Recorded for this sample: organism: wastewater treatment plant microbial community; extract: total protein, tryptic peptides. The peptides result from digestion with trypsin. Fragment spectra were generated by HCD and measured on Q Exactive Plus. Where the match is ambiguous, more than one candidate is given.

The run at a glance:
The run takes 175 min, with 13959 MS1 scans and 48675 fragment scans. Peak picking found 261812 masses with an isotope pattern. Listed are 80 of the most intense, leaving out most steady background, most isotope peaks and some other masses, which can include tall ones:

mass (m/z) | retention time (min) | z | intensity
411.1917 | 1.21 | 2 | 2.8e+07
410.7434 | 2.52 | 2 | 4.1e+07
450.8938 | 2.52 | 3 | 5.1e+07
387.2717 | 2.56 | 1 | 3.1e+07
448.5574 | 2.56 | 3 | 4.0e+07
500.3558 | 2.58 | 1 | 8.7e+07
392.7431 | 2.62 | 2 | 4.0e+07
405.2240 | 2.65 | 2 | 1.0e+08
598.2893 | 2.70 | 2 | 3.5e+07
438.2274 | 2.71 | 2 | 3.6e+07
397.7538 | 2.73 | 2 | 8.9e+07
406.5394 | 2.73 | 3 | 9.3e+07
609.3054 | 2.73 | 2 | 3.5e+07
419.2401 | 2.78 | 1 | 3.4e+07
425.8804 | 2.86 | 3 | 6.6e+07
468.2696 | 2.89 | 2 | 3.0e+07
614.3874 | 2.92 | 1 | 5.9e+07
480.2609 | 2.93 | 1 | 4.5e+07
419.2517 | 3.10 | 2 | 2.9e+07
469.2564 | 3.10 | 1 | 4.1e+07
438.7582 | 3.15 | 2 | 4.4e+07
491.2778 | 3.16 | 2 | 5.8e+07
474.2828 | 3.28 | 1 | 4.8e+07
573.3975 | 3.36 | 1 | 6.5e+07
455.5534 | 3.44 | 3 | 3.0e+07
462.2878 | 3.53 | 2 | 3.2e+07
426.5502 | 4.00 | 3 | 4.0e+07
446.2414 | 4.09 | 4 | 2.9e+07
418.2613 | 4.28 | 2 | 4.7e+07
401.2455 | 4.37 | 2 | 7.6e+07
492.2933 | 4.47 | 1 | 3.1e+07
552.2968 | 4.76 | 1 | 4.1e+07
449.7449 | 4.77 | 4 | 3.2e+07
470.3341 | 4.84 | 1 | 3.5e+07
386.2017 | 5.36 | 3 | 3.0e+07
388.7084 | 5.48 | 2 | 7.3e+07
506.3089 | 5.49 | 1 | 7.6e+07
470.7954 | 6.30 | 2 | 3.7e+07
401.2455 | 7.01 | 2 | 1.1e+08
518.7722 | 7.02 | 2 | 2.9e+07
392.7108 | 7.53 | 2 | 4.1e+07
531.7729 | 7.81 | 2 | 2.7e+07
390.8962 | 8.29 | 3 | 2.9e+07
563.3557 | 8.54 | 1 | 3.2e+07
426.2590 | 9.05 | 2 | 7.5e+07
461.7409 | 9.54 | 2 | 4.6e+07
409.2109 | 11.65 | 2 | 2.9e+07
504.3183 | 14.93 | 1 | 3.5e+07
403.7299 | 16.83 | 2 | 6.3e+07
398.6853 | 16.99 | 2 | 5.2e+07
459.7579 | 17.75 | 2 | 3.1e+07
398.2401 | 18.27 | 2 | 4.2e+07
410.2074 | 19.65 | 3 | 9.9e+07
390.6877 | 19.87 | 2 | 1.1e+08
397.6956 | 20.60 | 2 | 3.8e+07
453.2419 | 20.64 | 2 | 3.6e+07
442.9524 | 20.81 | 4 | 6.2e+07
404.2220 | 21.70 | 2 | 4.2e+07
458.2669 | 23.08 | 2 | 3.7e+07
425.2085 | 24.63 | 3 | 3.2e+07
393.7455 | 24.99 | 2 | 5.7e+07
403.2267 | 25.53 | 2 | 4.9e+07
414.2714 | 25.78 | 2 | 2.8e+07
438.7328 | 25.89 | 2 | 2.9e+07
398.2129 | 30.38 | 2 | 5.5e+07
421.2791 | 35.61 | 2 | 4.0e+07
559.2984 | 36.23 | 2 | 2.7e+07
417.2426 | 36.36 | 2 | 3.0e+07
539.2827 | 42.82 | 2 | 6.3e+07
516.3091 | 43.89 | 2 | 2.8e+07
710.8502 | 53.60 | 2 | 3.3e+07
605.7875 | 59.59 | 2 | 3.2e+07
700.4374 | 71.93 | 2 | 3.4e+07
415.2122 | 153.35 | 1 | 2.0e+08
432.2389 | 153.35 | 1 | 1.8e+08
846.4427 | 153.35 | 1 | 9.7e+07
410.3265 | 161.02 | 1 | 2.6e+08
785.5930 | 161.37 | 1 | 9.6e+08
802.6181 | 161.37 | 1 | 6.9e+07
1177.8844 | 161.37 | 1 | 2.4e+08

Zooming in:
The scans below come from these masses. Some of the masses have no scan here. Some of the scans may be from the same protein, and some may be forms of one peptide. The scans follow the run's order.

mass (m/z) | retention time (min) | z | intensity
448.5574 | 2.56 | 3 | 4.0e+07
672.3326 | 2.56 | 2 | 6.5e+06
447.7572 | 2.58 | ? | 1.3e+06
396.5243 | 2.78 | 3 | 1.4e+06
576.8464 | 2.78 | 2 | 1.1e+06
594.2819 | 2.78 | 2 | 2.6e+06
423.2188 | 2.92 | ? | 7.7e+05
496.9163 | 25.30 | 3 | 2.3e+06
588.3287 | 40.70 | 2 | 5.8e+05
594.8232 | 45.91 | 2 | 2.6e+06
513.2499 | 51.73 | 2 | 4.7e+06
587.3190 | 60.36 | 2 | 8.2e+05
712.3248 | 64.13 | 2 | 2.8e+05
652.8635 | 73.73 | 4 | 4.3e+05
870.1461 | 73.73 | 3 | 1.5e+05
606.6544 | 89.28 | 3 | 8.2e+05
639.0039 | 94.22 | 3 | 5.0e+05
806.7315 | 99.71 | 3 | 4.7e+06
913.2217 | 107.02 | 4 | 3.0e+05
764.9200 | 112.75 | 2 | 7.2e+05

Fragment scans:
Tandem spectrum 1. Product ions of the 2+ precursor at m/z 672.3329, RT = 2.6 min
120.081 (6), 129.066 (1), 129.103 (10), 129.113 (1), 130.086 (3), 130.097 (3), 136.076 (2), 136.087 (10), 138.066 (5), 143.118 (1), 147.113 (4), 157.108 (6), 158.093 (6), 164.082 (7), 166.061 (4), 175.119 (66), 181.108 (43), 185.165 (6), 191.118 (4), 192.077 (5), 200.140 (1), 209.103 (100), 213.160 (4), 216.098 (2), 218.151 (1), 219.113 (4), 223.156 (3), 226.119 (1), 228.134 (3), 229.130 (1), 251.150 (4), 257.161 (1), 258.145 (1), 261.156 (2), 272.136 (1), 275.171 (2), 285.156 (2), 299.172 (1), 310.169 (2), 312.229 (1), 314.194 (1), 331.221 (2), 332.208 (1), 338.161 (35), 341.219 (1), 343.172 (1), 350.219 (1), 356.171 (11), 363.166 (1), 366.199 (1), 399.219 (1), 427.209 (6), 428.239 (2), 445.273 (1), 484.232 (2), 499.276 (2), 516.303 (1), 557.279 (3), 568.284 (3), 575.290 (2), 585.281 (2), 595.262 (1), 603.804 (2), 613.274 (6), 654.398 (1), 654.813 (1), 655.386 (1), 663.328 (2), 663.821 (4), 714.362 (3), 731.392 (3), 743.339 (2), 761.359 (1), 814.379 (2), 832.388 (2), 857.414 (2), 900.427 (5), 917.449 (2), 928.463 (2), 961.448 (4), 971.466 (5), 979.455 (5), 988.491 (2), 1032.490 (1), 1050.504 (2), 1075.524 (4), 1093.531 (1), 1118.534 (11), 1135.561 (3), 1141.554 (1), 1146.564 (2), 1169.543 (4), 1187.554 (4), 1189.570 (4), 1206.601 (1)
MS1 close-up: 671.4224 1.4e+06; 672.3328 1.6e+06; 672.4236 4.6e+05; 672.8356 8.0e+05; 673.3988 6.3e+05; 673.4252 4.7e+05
Peak assignments: [(120.081, "Imm-F"), (129.066, "int AG"), (129.113, "Imm-R"), (157.108, "y1-H2O"), (158.093, "y1-NH3"), (175.119, "y1"), (181.108, "a2"), (191.118, "int AF-CO"), (209.103, "b2"), (216.098, "int SQ"), (219.113, "int AF"), (314.194, "y2-NH3"), (331.221, "y2"), (338.161, "b3-H2O"), (356.171, "b3"), (366.199, "y6²⁺"), (427.209, "b4"), (428.239, "y3-NH3"), (484.232, "b5"), (499.276, "y4-NH3"), (516.303, "y4"), (568.284, "y10²⁺"), (585.281, "b11²⁺"), (595.262, "b6-H2O"), (603.804, "y11²⁺"), (613.274, "b6"), (663.328, "p-H2O²⁺"), (663.821, "p-NH3²⁺"), (714.362, "y6-NH3"), (731.392, "y6"), (900.427, "y8-NH3"), (917.449, "y8"), (971.466, "y9-NH3"), (988.491, "y9"), (1118.534, "y10-NH3"), (1135.561, "y10"), (1141.554, "a11"), (1169.543, "b11"), (1189.570, "y11-NH3"), (1206.601, "y11")]
Candidate: HAFAGESQANRR (prob. 0.99)
From: Rubrerythrin (rbr, A0A0K2GJA4, Nitrospira moscoviensis)

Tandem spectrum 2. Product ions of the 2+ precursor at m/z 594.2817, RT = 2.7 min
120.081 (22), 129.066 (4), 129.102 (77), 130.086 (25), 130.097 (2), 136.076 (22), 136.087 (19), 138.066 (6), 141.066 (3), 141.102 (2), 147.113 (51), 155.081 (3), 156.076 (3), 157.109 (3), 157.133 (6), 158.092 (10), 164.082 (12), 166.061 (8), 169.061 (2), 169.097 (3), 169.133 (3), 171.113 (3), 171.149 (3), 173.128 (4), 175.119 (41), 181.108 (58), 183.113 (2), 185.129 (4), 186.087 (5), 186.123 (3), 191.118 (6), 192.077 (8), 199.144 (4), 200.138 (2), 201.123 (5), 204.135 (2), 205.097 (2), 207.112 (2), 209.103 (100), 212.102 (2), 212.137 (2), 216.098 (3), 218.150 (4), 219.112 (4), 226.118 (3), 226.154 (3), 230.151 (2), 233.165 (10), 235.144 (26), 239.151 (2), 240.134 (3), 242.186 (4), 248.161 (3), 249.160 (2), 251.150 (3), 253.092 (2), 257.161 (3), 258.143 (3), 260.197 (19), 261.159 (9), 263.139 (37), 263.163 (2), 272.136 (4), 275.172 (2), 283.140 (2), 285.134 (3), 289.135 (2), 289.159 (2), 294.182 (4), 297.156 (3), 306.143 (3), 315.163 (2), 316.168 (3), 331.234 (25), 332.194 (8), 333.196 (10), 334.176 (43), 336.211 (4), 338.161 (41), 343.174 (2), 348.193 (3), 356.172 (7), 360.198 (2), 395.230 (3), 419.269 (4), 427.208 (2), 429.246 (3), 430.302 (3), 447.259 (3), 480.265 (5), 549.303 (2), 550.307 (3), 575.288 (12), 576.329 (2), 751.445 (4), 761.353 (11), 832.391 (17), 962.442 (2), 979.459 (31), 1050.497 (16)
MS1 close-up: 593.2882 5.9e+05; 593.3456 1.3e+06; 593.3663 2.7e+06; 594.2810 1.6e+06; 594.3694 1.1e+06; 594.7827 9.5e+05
Against scan 1, this peptide measures about 156.10 Da lighter. The peaks in common include scan 1's b2, b3, b4 and y1. Moved by the same mass: that scan's y4 to 360.198 (y3 here), y6 to 575.288 (y5 here), y8 to 761.353 (y7 here), y9 to 832.391 (y8 here), y10 to 979.459 (y9 here).
Peak assignments: [(120.081, "Imm-F"), (157.109, "y1-H2O"), (158.092, "y1-NH3"), (175.119, "y1"), (181.108, "a2"), (209.103, "b2"), (272.136, "y2-NH3"), (289.159, "y2"), (338.161, "b3-H2O"), (343.174, "y3-NH3"), (356.172, "b3"), (360.198, "y3"), (427.208, "b4"), (575.288, "y5"), (761.353, "y7"), (832.391, "y8"), (979.459, "y9"), (1050.497, "y10")]
Candidate: HAFAGESQANR (prob. 0.99)
From: Rubrerythrin (rbr, A0A0K2GJA4, Nitrospira moscoviensis)

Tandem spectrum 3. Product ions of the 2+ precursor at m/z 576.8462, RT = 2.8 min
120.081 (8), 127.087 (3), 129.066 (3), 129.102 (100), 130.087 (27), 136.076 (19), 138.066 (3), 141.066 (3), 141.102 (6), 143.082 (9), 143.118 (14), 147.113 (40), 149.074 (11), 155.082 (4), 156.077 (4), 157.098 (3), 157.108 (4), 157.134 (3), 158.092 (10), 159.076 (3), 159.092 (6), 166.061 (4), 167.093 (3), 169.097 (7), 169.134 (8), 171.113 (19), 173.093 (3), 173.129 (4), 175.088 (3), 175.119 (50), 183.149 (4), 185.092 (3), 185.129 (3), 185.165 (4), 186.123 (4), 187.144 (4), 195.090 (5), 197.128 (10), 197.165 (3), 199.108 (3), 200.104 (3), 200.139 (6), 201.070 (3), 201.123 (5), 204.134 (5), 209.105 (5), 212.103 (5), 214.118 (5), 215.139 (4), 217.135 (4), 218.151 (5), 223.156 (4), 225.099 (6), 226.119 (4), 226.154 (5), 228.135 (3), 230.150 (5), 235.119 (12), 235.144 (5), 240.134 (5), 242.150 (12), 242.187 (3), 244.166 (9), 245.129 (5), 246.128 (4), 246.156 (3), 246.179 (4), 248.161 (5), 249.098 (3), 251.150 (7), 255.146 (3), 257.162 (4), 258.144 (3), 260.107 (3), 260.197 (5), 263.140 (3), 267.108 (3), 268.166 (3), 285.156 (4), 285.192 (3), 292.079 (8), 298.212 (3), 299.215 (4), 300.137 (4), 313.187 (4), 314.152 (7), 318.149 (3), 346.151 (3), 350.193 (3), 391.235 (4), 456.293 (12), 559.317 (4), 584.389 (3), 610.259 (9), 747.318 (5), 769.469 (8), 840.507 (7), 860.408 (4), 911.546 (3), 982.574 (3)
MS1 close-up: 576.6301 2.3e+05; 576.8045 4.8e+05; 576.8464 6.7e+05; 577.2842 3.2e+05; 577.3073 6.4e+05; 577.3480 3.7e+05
Peak assignments: [(143.118, "a2"), (157.108, "y1-H2O"), (158.092, "y1-NH3"), (171.113, "b2"), (175.119, "y1"), (200.104, "int AAG"), (214.118, "int AAA"), (242.150, "b3"), (246.156, "y2"), (285.156, "int AAAA"), (285.192, "a4"), (313.187, "b4"), (456.293, "y4"), (584.389, "y5"), (769.469, "y7"), (840.507, "y8"), (911.546, "y9"), (982.574, "y10")]
Candidate: VAAAAGQKPIAR (prob. 0.99)
From: Acetyl-CoA C-acyltransferase (E4Q23_14075, A0ABX1TZ62, Candidatus Accumulibacter)

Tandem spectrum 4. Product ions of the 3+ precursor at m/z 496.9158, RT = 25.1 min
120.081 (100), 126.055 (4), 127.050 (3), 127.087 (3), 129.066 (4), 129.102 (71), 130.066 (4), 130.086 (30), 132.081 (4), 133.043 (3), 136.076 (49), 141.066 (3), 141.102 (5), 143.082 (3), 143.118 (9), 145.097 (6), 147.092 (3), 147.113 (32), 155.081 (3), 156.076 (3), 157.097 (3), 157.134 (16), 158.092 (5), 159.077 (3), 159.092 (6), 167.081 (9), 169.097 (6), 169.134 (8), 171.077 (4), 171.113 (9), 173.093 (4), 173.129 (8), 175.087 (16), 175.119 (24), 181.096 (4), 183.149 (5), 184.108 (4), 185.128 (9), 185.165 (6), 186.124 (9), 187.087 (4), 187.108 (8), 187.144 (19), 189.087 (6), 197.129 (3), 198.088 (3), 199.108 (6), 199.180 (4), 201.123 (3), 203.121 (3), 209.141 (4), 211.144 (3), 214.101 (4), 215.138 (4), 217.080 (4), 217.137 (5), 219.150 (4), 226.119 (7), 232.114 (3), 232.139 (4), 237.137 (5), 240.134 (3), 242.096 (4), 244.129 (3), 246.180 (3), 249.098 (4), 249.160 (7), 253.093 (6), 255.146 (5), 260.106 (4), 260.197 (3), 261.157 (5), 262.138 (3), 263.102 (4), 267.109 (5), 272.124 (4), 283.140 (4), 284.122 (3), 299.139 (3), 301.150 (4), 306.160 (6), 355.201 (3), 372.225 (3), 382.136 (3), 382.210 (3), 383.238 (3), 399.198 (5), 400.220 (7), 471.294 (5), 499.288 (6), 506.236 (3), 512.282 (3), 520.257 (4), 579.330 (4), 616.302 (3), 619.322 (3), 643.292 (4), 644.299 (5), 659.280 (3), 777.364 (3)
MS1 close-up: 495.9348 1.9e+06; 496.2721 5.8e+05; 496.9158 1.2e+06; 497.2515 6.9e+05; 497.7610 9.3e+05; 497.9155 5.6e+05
Peak assignments: [(120.081, "Imm-F"), (129.102, "y1-H2O"), (130.086, "y1-NH3"), (147.113, "y1"), (169.097, "b2-NH3"), (186.124, "b2"), (246.180, "y2"), (272.124, "int GDV"), (283.140, "b3-H2O"), (284.122, "b3-NH3"), (301.150, "b3"), (372.225, "a4"), (382.136, "int DEH"), (382.210, "b4-H2O"), (383.238, "y3"), (400.220, "b4"), (471.294, "a5"), (499.288, "b5"), (512.282, "y4")]
Candidate: KGDVVFDTDEHVK (prob. 0.99)
From: a variant or close relative of Acetyl-CoA C-acyltransferase (E4Q23_14075, A0ABX1TZ62, Candidatus Accumulibacter)

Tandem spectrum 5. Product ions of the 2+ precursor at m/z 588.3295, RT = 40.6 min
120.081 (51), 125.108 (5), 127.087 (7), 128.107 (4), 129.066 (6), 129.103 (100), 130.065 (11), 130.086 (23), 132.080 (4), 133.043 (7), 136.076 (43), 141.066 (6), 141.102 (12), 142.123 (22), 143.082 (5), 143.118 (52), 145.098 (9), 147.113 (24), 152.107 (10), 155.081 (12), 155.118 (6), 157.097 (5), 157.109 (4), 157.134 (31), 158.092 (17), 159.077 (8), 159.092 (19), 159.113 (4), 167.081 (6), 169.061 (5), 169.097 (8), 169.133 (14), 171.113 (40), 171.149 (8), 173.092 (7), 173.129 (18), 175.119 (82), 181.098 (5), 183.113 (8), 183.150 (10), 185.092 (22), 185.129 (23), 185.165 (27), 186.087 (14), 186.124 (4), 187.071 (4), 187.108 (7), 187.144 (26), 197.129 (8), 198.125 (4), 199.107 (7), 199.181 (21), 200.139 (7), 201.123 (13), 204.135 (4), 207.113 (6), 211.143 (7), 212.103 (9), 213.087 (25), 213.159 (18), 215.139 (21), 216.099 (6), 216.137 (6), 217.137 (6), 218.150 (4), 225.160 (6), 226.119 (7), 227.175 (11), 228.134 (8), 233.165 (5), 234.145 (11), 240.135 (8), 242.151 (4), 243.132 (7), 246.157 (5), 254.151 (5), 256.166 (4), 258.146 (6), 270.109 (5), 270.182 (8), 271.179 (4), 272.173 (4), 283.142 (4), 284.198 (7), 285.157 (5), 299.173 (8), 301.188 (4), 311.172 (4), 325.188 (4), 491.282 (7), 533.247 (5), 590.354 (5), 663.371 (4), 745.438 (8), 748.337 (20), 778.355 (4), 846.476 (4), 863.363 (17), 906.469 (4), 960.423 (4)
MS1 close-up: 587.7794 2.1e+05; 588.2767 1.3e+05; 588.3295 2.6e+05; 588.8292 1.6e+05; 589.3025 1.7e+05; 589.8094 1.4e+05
Peak assignments: [(129.103, "y1-H2O"), (130.086, "y1-NH3"), (143.118, "a2"), (147.113, "y1"), (171.113, "b2"), (216.137, "y2-H2O"), (234.145, "y2"), (270.182, "b3"), (491.282, "y5"), (590.354, "y6"), (906.469, "y9")]
Candidate: AVVANMVTGVSK (prob. 0.90)
From: 50S ribosomal protein L6 (rplF_1, A0A080LYL5, Candidatus Accumulibacter)

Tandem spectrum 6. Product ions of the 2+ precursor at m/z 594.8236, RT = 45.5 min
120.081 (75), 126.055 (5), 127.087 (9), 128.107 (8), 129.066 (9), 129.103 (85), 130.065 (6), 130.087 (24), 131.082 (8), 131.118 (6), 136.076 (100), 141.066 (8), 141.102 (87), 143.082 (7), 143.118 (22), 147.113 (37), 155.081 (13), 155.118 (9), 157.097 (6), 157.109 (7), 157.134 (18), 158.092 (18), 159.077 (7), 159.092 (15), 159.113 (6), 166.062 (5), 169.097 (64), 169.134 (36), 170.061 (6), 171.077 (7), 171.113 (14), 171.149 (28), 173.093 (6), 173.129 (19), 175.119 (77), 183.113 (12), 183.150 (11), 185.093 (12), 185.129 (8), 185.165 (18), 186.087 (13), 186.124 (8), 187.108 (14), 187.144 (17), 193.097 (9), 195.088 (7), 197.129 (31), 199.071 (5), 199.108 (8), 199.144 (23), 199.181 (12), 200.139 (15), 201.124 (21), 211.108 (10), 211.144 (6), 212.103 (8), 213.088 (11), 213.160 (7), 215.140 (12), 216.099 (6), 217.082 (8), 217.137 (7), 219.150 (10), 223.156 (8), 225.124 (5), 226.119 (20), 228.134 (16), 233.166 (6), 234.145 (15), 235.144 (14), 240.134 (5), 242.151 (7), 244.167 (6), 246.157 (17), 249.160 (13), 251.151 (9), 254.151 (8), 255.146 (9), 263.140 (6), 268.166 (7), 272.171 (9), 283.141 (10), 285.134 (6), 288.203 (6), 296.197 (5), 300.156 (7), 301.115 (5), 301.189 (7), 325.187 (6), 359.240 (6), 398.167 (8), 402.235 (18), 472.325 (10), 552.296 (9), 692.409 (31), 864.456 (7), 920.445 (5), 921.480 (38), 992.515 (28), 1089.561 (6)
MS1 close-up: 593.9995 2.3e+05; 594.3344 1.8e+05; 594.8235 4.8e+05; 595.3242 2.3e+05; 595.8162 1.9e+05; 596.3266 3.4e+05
Peak assignments: [(136.076, "Imm-Y"), (157.109, "y1-H2O"), (158.092, "y1-NH3"), (169.134, "a2"), (175.119, "y1"), (186.087, "int AGG"), (197.129, "b2"), (226.119, "int PAG"), (246.157, "y2"), (268.166, "b3"), (283.141, "int PAGG"), (301.115, "int AGGD"), (325.187, "b4"), (359.240, "y3"), (398.167, "int PAGGD"), (472.325, "y4"), (692.409, "y6"), (864.456, "y8"), (921.480, "y9"), (992.515, "y10"), (1089.561, "y11")]
Candidate: VPAGGDGYLIAR (prob. 0.99)
From: Cytochrome c oxidase (B(O/a)3-type) chain II (ACCUM_0636, A0A5S4EK33, Candidatus Accumulibacter)

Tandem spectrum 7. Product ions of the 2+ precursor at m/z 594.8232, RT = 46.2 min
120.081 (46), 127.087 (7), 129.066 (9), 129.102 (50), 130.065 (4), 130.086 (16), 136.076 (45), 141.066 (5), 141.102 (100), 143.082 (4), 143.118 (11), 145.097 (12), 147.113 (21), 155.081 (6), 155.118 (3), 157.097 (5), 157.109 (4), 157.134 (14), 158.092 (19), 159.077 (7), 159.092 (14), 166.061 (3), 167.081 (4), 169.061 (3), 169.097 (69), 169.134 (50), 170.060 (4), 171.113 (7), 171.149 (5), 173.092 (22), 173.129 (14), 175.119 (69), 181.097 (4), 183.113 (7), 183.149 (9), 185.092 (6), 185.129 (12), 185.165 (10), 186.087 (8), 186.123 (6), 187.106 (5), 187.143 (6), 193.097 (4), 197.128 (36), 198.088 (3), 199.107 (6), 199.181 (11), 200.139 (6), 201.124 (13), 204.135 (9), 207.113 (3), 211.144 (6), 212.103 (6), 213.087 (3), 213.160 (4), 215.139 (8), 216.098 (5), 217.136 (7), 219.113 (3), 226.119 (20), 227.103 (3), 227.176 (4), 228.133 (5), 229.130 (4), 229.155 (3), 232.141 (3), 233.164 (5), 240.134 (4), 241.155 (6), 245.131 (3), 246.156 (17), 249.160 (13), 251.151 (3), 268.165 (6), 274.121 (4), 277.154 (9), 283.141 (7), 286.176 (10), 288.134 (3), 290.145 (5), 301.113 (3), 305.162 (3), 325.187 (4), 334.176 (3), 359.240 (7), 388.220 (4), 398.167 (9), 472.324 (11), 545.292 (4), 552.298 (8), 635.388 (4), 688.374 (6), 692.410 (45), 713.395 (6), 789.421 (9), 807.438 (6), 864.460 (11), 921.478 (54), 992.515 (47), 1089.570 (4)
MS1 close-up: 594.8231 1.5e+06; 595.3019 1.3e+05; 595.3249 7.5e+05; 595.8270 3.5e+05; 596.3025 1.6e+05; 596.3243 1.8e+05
Same precursor as scan 6. The peaks in common include that scan's y2, y3, y4, y6, y8, y9, y10 and y11.
Peak assignments: [(136.076, "Imm-Y"), (157.109, "y1-H2O"), (158.092, "y1-NH3"), (169.134, "a2"), (175.119, "y1"), (186.087, "int AGG"), (197.128, "b2"), (226.119, "int PAG"), (229.130, "y2-NH3"), (246.156, "y2"), (268.165, "b3"), (283.141, "int PAGG"), (301.113, "int AGGD"), (325.187, "b4"), (334.176, "int GYL"), (359.240, "y3"), (398.167, "int PAGGD"), (472.324, "y4"), (545.292, "y11²⁺"), (635.388, "y5"), (692.410, "y6"), (789.421, "y7-H2O"), (807.438, "y7"), (864.460, "y8"), (921.478, "y9"), (992.515, "y10"), (1089.570, "y11")]
Candidate: VPAGGDGYLIAR (prob. 0.99)
From: Cytochrome c oxidase (B(O/a)3-type) chain II (ACCUM_0636, A0A5S4EK33, Candidatus Accumulibacter)

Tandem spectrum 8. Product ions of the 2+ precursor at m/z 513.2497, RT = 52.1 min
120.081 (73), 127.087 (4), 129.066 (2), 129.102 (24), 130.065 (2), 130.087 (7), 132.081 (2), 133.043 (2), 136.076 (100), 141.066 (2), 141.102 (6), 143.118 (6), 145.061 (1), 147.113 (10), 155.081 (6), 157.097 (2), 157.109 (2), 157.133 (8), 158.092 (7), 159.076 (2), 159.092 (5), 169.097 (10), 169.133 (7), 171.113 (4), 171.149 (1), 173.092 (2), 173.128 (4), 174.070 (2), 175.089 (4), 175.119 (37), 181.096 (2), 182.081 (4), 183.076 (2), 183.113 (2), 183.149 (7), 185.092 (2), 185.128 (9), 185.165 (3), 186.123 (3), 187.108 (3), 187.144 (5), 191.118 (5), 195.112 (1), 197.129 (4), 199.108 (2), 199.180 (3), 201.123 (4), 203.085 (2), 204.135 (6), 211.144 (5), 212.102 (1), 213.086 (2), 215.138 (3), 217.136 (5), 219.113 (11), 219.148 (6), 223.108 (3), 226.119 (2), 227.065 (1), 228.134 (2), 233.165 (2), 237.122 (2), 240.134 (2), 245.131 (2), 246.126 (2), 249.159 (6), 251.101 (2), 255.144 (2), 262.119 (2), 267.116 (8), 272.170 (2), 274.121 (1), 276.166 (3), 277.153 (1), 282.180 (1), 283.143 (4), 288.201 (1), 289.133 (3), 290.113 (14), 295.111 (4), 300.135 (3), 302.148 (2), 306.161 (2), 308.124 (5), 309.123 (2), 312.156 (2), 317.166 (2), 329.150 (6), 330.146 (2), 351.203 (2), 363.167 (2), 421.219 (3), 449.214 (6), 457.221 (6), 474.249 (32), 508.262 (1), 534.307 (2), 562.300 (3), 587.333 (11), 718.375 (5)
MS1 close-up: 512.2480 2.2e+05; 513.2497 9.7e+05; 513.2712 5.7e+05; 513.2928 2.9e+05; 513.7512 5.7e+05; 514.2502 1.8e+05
Peak assignments: [(136.076, "Imm-Y"), (145.061, "b2"), (157.109, "y1-H2O"), (158.092, "y1-NH3"), (175.119, "y1"), (282.180, "int LPA"), (289.133, "y2-NH3"), (290.113, "b3-H2O"), (300.135, "int PAM"), (306.161, "y2"), (308.124, "b3"), (457.221, "y4-NH3"), (474.249, "y4"), (587.333, "y5"), (718.375, "y6")]
Candidate: GSYMLPAMR (prob. 0.98)
From: Acetyl-CoA C-acyltransferase (E4Q23_14075, A0ABX1TZ62, Candidatus Accumulibacter)

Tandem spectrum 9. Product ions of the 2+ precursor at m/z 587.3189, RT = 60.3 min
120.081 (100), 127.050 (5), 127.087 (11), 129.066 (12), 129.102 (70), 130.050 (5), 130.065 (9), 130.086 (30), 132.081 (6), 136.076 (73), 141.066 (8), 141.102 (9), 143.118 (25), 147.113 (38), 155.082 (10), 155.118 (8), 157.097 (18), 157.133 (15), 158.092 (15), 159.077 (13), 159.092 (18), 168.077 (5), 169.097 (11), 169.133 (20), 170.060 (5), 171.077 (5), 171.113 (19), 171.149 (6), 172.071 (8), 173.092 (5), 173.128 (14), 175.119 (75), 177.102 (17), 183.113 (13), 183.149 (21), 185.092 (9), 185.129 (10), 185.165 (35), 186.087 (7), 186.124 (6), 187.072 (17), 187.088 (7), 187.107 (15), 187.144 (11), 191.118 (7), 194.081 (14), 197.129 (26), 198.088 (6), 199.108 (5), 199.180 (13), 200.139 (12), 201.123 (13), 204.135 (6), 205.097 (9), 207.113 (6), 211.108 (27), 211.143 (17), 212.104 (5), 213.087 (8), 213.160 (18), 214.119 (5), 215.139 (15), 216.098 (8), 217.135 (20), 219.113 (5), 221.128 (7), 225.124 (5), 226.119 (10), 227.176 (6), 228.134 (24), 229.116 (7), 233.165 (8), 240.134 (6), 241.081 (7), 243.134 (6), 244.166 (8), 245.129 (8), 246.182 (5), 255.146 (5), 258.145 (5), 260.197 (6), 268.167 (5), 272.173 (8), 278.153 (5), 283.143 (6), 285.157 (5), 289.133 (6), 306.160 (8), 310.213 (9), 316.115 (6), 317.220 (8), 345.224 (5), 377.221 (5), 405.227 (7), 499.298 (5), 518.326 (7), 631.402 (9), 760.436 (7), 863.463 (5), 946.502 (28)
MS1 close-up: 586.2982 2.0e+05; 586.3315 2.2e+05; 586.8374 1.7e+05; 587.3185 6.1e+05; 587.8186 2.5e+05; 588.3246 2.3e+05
Peak assignments: [(158.092, "y1-NH3"), (175.119, "y1"), (200.139, "a2"), (211.108, "b2-NH3"), (228.134, "b2"), (285.157, "b3"), (289.133, "y2-NH3"), (306.160, "y2"), (405.227, "y3"), (631.402, "y5"), (760.436, "y6"), (946.502, "y8")]
Candidate: VQGEELLVMR (prob. 0.90)
From: Co-chaperonin GroES (groES, A0A0S3AG00, Nitrosomonas ureae)

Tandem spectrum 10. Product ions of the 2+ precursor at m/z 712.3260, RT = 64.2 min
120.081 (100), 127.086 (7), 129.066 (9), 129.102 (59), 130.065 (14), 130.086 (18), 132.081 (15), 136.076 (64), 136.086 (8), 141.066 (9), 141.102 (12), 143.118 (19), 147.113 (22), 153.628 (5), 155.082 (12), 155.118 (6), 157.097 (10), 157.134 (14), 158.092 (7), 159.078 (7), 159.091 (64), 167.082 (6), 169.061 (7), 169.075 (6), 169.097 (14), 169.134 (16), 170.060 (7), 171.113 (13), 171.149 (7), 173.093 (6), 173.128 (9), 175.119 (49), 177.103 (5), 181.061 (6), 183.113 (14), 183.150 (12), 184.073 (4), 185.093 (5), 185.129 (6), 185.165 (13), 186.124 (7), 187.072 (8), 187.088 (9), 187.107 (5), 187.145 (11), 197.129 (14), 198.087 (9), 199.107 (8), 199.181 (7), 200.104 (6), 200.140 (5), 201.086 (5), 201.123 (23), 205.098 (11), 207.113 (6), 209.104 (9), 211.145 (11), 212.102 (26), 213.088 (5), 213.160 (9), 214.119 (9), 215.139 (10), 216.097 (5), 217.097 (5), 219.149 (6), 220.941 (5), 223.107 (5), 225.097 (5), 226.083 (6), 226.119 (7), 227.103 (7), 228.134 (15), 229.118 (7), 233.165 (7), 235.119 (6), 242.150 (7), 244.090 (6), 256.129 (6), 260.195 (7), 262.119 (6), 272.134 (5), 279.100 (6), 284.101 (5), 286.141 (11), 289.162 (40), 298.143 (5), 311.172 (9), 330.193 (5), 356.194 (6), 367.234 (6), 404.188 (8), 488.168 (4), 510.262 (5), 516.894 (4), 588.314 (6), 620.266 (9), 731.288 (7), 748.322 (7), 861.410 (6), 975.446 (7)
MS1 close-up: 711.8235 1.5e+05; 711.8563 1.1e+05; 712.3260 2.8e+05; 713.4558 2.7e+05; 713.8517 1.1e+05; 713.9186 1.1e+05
Peak assignments: [(120.081, "Imm-F"), (158.092, "y1-NH3"), (159.091, "Imm-W"), (175.119, "y1"), (177.103, "a2"), (187.088, "b2-H2O"), (205.098, "b2"), (262.119, "b3"), (272.134, "y2-NH3"), (289.162, "y2"), (356.194, "int NLQ"), (404.188, "y3"), (620.266, "y5"), (731.288, "y6-NH3"), (748.322, "y6"), (861.410, "y7"), (975.446, "y8")]
Candidate: FGGWNLQTDDNR selected as M+1 (prob. 0.99)
From: VCBS repeat-containing protein (IPN02_13910, A0A936TE02, Candidatus Neomicrothrix)

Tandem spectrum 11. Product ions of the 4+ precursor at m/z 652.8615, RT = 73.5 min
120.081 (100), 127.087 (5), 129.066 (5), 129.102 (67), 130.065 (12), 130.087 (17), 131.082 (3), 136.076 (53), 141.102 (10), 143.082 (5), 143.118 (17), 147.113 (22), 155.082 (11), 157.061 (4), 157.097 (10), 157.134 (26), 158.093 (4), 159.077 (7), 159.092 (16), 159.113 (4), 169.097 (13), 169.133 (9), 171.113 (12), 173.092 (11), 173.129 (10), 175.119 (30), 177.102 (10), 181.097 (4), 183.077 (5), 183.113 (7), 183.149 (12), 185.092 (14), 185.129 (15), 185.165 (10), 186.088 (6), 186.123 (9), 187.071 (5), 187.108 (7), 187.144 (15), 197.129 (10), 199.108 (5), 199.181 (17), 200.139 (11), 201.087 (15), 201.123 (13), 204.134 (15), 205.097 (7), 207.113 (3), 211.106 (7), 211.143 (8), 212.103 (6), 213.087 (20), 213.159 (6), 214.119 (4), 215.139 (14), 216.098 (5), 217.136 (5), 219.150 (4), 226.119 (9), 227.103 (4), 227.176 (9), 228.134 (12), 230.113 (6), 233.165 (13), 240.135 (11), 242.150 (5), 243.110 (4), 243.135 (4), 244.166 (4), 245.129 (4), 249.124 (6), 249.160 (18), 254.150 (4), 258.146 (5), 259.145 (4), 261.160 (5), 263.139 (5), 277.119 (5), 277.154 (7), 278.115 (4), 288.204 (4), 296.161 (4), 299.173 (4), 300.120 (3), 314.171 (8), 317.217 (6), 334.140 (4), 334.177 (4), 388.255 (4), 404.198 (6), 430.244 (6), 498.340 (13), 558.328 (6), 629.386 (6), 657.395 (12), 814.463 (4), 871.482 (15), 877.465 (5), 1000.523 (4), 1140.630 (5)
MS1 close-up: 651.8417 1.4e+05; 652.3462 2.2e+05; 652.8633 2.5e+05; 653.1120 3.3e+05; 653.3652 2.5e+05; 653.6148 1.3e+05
Peak assignments: [(129.102, "y1-H2O"), (130.087, "y1-NH3"), (147.113, "y1"), (159.113, "y3²⁺"), (186.123, "y2-H2O"), (187.108, "y2-NH3"), (204.134, "y2"), (214.119, "b5-H2O²⁺"), (317.217, "y3"), (388.255, "y4"), (558.328, "b6"), (657.395, "b7"), (1140.630, "b12")]
Candidate: KTASGIVIPDSAAEKPDQGEILAIGK (prob. 0.90)
From: Co-chaperonin GroES (groES, A0A0S3AG00, Nitrosomonas ureae)

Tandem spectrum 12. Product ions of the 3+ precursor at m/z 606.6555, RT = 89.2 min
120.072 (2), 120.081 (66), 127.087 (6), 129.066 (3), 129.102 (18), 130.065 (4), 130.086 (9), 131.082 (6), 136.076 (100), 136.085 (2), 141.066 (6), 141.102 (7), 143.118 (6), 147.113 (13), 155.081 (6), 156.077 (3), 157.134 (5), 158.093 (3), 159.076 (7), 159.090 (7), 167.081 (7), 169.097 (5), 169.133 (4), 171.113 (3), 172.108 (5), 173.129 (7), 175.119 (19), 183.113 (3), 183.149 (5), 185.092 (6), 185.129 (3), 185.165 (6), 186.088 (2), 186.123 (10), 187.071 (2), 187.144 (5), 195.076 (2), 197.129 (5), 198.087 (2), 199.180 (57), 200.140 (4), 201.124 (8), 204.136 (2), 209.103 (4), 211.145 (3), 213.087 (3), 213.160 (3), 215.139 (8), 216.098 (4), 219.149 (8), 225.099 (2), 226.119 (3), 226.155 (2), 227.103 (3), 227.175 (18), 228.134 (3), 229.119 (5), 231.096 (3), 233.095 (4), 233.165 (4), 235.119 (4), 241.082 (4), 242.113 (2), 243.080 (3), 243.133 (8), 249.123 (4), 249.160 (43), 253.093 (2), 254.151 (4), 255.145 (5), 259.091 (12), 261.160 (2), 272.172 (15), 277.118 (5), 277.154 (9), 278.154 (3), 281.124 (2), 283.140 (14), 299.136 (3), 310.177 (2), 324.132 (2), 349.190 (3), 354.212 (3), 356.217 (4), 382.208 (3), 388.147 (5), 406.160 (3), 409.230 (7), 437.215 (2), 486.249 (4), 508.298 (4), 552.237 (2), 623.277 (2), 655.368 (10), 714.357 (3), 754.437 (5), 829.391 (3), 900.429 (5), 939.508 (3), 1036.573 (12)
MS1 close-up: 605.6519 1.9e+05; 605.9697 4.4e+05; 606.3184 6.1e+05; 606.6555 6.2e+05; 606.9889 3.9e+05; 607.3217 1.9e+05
Peak assignments: [(120.081, "Imm-F"), (136.076, "Imm-Y"), (158.093, "y1-NH3"), (175.119, "y1"), (249.160, "a2"), (254.151, "int VPG"), (255.145, "y2-NH3"), (272.172, "y2"), (277.154, "b2"), (283.140, "int PGQ"), (382.208, "int VPGQ"), (388.147, "int EEF-H2O"), (406.160, "int EEF"), (409.230, "y3"), (508.298, "y4"), (655.368, "y5"), (754.437, "y6"), (939.508, "y8"), (1036.573, "y9")]
Candidate: YLEEFVPGQVFVHPR selected as M+1 (prob. 0.99)
From: Acyl dehydratase (CRU78_03035, A0A6A7RPV5, Candidatus Accumulibacter)

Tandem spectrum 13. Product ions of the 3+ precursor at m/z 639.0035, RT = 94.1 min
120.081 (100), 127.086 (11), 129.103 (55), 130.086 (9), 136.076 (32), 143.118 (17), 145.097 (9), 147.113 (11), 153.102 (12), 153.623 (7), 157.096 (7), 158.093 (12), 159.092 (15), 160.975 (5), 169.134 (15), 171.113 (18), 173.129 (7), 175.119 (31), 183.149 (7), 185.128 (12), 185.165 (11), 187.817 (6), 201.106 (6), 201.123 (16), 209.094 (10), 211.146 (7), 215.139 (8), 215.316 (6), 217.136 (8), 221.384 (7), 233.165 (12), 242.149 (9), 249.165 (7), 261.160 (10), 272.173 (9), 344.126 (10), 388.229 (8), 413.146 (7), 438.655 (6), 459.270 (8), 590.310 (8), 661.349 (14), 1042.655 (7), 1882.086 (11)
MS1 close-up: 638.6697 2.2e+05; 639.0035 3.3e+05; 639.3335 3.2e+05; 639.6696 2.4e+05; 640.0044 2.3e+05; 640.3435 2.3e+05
Peak assignments: [(143.118, "a2"), (153.102, "b2-H2O"), (158.093, "y1-NH3"), (171.113, "b2"), (175.119, "y1"), (242.149, "b3"), (344.126, "int PMD"), (388.229, "y3"), (459.270, "y4"), (590.310, "y5"), (661.349, "y6")]
Candidate: VAAIQAGLPMDSVAMAVNR selected as M+1 (prob. 0.90)
From: Acetyl-CoA C-acyltransferase (E4Q23_14075, A0ABX1TZ62, Candidatus Accumulibacter)

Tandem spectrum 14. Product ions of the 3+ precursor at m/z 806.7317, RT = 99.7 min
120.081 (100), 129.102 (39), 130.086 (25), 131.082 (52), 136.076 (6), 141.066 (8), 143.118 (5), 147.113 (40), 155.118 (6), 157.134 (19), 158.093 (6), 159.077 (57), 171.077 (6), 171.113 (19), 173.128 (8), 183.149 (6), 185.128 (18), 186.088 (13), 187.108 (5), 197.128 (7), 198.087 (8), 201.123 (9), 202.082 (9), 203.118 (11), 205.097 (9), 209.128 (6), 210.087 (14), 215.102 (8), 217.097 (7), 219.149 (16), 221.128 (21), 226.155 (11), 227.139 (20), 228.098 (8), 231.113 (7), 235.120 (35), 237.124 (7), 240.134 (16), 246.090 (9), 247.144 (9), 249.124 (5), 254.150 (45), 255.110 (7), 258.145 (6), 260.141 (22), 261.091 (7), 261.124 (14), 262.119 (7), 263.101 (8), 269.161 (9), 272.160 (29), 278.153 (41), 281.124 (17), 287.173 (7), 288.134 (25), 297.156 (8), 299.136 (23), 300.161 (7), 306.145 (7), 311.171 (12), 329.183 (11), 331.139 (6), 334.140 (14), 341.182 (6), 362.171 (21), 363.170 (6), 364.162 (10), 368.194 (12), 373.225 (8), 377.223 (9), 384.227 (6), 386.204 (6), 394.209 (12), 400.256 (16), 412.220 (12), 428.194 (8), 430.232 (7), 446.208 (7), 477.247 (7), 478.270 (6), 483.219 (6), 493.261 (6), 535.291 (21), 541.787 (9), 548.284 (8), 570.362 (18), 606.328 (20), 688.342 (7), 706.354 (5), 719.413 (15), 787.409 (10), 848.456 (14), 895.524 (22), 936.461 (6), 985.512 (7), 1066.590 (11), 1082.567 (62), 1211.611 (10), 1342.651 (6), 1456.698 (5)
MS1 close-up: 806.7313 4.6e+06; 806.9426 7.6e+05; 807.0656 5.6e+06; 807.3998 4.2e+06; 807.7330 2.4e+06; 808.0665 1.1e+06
Peak assignments: [(120.081, "Imm-F"), (129.102, "y1-H2O"), (130.086, "y1-NH3"), (131.082, "a2"), (141.066, "b2-H2O"), (143.118, "int IG-CO"), (147.113, "y1"), (157.134, "int AI-CO"), (158.093, "int AN-CO"), (159.077, "b2"), (171.113, "int IG"), (173.128, "int SL-CO"), (185.128, "int AI"), (186.088, "int AN"), (201.123, "int SL"), (202.082, "int GGS"), (205.097, "int FG"), (221.128, "int TF-CO"), (231.113, "int TF-H2O"), (235.120, "int PH"), (240.134, "int GSL-H2O"), (246.090, "int NM"), (249.124, "int TF"), (254.150, "b3-H2O"), (258.145, "int GSL"), (260.141, "y2-H2O"), (261.091, "int ME"), (261.124, "y2-NH3"), (262.119, "int FGG"), (272.160, "b3"), (278.153, "y2"), (288.134, "int GTF-H2O"), (306.145, "int GTF"), (311.171, "b4-H2O"), (329.183, "b4"), (364.162, "int EPH"), (377.223, "y3"), (386.204, "int SLAN"), (412.220, "b5-H2O"), (430.232, "b5"), (477.247, "int PHEL"), (478.270, "y4"), (493.261, "y9²⁺"), (535.291, "y5"), (541.787, "y10²⁺"), (548.284, "int PHELA"), (606.328, "y6"), (719.413, "y7"), (848.456, "y8"), (985.512, "y9"), (1082.567, "y10"), (1211.611, "y11"), (1342.651, "y12"), (1456.698, "y13")]
Candidate: SAIGTFGGSLANMEPHELAGTVMK (prob. 0.99)
From: Acetyl-CoA C-acyltransferase (E4Q23_14075, A0ABX1TZ62, Candidatus Accumulibacter)

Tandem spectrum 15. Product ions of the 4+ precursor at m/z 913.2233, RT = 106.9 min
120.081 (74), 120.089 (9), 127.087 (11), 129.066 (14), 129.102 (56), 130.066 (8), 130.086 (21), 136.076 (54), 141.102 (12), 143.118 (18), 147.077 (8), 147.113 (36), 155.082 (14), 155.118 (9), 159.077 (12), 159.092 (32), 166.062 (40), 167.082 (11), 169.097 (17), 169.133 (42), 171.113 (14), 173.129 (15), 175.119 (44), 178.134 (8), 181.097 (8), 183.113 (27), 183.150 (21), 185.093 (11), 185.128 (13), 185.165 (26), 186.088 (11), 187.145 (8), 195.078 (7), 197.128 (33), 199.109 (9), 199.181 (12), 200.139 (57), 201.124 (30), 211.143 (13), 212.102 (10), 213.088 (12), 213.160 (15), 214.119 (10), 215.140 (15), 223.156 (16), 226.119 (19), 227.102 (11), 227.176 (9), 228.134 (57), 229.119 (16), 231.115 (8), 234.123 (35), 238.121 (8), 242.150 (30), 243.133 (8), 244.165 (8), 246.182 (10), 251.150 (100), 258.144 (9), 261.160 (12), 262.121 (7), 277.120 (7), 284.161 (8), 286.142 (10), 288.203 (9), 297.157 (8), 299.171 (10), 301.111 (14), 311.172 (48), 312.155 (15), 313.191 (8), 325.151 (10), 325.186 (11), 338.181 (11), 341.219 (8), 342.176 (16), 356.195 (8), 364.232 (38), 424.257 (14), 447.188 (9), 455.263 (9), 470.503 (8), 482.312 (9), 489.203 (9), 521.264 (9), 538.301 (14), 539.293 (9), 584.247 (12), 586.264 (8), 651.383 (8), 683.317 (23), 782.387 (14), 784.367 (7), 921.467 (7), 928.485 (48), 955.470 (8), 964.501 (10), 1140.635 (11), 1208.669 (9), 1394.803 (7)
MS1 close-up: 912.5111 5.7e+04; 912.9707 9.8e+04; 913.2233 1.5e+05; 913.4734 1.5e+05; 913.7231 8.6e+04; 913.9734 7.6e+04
Peak assignments: [(120.081, "Imm-F"), (129.102, "y1-H2O"), (130.086, "y1-NH3"), (136.076, "Imm-Y"), (147.113, "y1"), (173.129, "y3²⁺"), (223.156, "a2"), (246.182, "y2"), (251.150, "b2"), (311.172, "int PVN"), (325.186, "int QPV"), (338.181, "int HLS"), (341.219, "int INI"), (342.176, "int NIN"), (356.195, "int NIQ"), (364.232, "b3"), (424.257, "int PVNI"), (447.188, "int PGYE"), (455.263, "int NINI"), (482.312, "y4"), (538.301, "b5"), (584.247, "int PGYEH"), (651.383, "int PVNINI"), (683.317, "int PGYEHV"), (784.367, "b7"), (928.485, "y8"), (1140.635, "y10")]
Candidate: IHLSSMDYNHGFSLQPVNINIQVIPGYEHVVK selected as M+1 (prob. 0.80)
From: Cytochrome c oxidase (B(O/a)3-type) chain II (ACCUM_0636, A0A5S4EK33, Candidatus Accumulibacter), if the peptide is right

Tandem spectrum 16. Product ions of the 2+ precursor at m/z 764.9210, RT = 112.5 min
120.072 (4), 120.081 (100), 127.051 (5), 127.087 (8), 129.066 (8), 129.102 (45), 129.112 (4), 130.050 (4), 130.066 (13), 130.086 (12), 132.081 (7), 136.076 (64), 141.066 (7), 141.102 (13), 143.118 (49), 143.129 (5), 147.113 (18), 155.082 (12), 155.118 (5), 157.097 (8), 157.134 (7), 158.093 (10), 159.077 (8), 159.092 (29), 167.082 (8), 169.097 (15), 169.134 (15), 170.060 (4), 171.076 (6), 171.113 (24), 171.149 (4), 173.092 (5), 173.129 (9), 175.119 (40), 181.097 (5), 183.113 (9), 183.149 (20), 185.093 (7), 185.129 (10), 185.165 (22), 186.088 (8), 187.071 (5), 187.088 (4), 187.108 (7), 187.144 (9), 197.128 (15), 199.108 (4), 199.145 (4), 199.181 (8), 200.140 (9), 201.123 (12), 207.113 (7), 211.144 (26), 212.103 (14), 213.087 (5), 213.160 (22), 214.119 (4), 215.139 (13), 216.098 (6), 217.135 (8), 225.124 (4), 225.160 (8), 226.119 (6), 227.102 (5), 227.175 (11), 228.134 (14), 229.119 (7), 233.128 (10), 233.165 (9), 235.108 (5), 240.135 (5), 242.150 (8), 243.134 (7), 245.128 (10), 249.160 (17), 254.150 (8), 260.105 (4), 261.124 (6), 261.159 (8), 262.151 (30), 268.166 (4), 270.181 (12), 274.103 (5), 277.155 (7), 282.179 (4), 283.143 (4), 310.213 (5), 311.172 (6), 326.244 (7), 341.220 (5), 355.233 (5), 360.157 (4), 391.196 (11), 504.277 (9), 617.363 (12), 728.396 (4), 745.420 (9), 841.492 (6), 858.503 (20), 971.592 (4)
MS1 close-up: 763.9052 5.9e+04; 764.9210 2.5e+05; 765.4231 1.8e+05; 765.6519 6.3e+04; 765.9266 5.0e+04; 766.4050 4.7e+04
Peak assignments: [(129.112, "Imm-R"), (143.118, "a2"), (158.093, "y1-NH3"), (171.113, "b2"), (175.119, "y1"), (254.150, "b3-H2O"), (262.151, "y2"), (274.103, "int TGD"), (311.172, "b4-H2O"), (341.220, "int NLL"), (355.233, "int LLQ"), (391.196, "y3"), (504.277, "y4"), (617.363, "y5"), (728.396, "y6-NH3"), (745.420, "y6"), (858.503, "y7"), (971.592, "y8")]
Candidate: GITGDNLLQLLESR (prob. 0.99)
From: Small ribosomal subunit protein uS4 (rpsD, A0A1H5WPQ7, Nitrosomonas ureae)

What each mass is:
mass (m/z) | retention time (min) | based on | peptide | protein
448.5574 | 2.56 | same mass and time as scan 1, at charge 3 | HAFAGESQANRR | rbr
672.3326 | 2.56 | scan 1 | HAFAGESQANRR | rbr
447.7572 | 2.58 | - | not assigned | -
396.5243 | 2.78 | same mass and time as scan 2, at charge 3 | HAFAGESQANR | rbr
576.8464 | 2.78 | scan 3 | VAAAAGQKPIAR | Acetyl-CoA C-acyltransferase (A0ABX1TZ62)
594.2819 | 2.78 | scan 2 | HAFAGESQANR | rbr
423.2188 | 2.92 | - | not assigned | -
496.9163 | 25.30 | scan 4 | KGDVVFDTDEHVK | a variant or close relative of Acetyl-CoA C-acyltransferase (A0ABX1TZ62)
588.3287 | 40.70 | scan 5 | AVVANMVTGVSK | 50S ribosomal protein L6 (A0A080LYL5)
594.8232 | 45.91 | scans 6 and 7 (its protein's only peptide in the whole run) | VPAGGDGYLIAR | Cytochrome c oxidase (B(O/a)3-type) chain II (A0A5S4EK33) (rests on one peptide)
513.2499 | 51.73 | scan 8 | GSYMLPAMR | Acetyl-CoA C-acyltransferase (A0ABX1TZ62)
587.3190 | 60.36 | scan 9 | VQGEELLVMR | groES
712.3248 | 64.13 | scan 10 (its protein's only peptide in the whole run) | FGGWNLQTDDNR selected as M+1 | VCBS repeat-containing protein (A0A936TE02) (rests on one peptide)
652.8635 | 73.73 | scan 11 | KTASGIVIPDSAAEKPDQGEILAIGK | groES
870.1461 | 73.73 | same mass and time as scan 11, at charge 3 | KTASGIVIPDSAAEKPDQGEILAIGK | groES
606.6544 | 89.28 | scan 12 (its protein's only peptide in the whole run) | YLEEFVPGQVFVHPR selected as M+1 | Acyl dehydratase (A0A6A7RPV5) (rests on one peptide)
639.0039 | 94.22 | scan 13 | VAAIQAGLPMDSVAMAVNR selected as M+1 | Acetyl-CoA C-acyltransferase (A0ABX1TZ62)
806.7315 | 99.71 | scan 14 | SAIGTFGGSLANMEPHELAGTVMK | Acetyl-CoA C-acyltransferase (A0ABX1TZ62)
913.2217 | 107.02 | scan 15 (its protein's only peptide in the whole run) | IHLSSMDYNHGFSLQPVNINIQVIPGYEHVVK selected as M+1 (uncertain) | Cytochrome c oxidase (B(O/a)3-type) chain II (A0A5S4EK33), if the peptide is right (rests on one peptide)
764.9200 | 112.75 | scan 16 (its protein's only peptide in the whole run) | GITGDNLLQLLESR | rpsD (rests on one peptide)

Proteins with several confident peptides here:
- Scans 1 and 2: 2 peptides of Rubrerythrin (rbr, A0A0K2GJA4, Nitrospira moscoviensis). These scans cover residues 16-27 of its 141 residues.
- Scans 3, 4, 8, 13 and 14: 5 peptides of Acetyl-CoA C-acyltransferase (E4Q23_14075, A0ABX1TZ62, Candidatus Accumulibacter) or of its close relatives.
- Scans 9 and 11: 2 peptides of Co-chaperonin GroES (groES, A0A0S3AG00, Nitrosomonas ureae). These scans cover residues 20-45 and 77-86 of its 96 residues.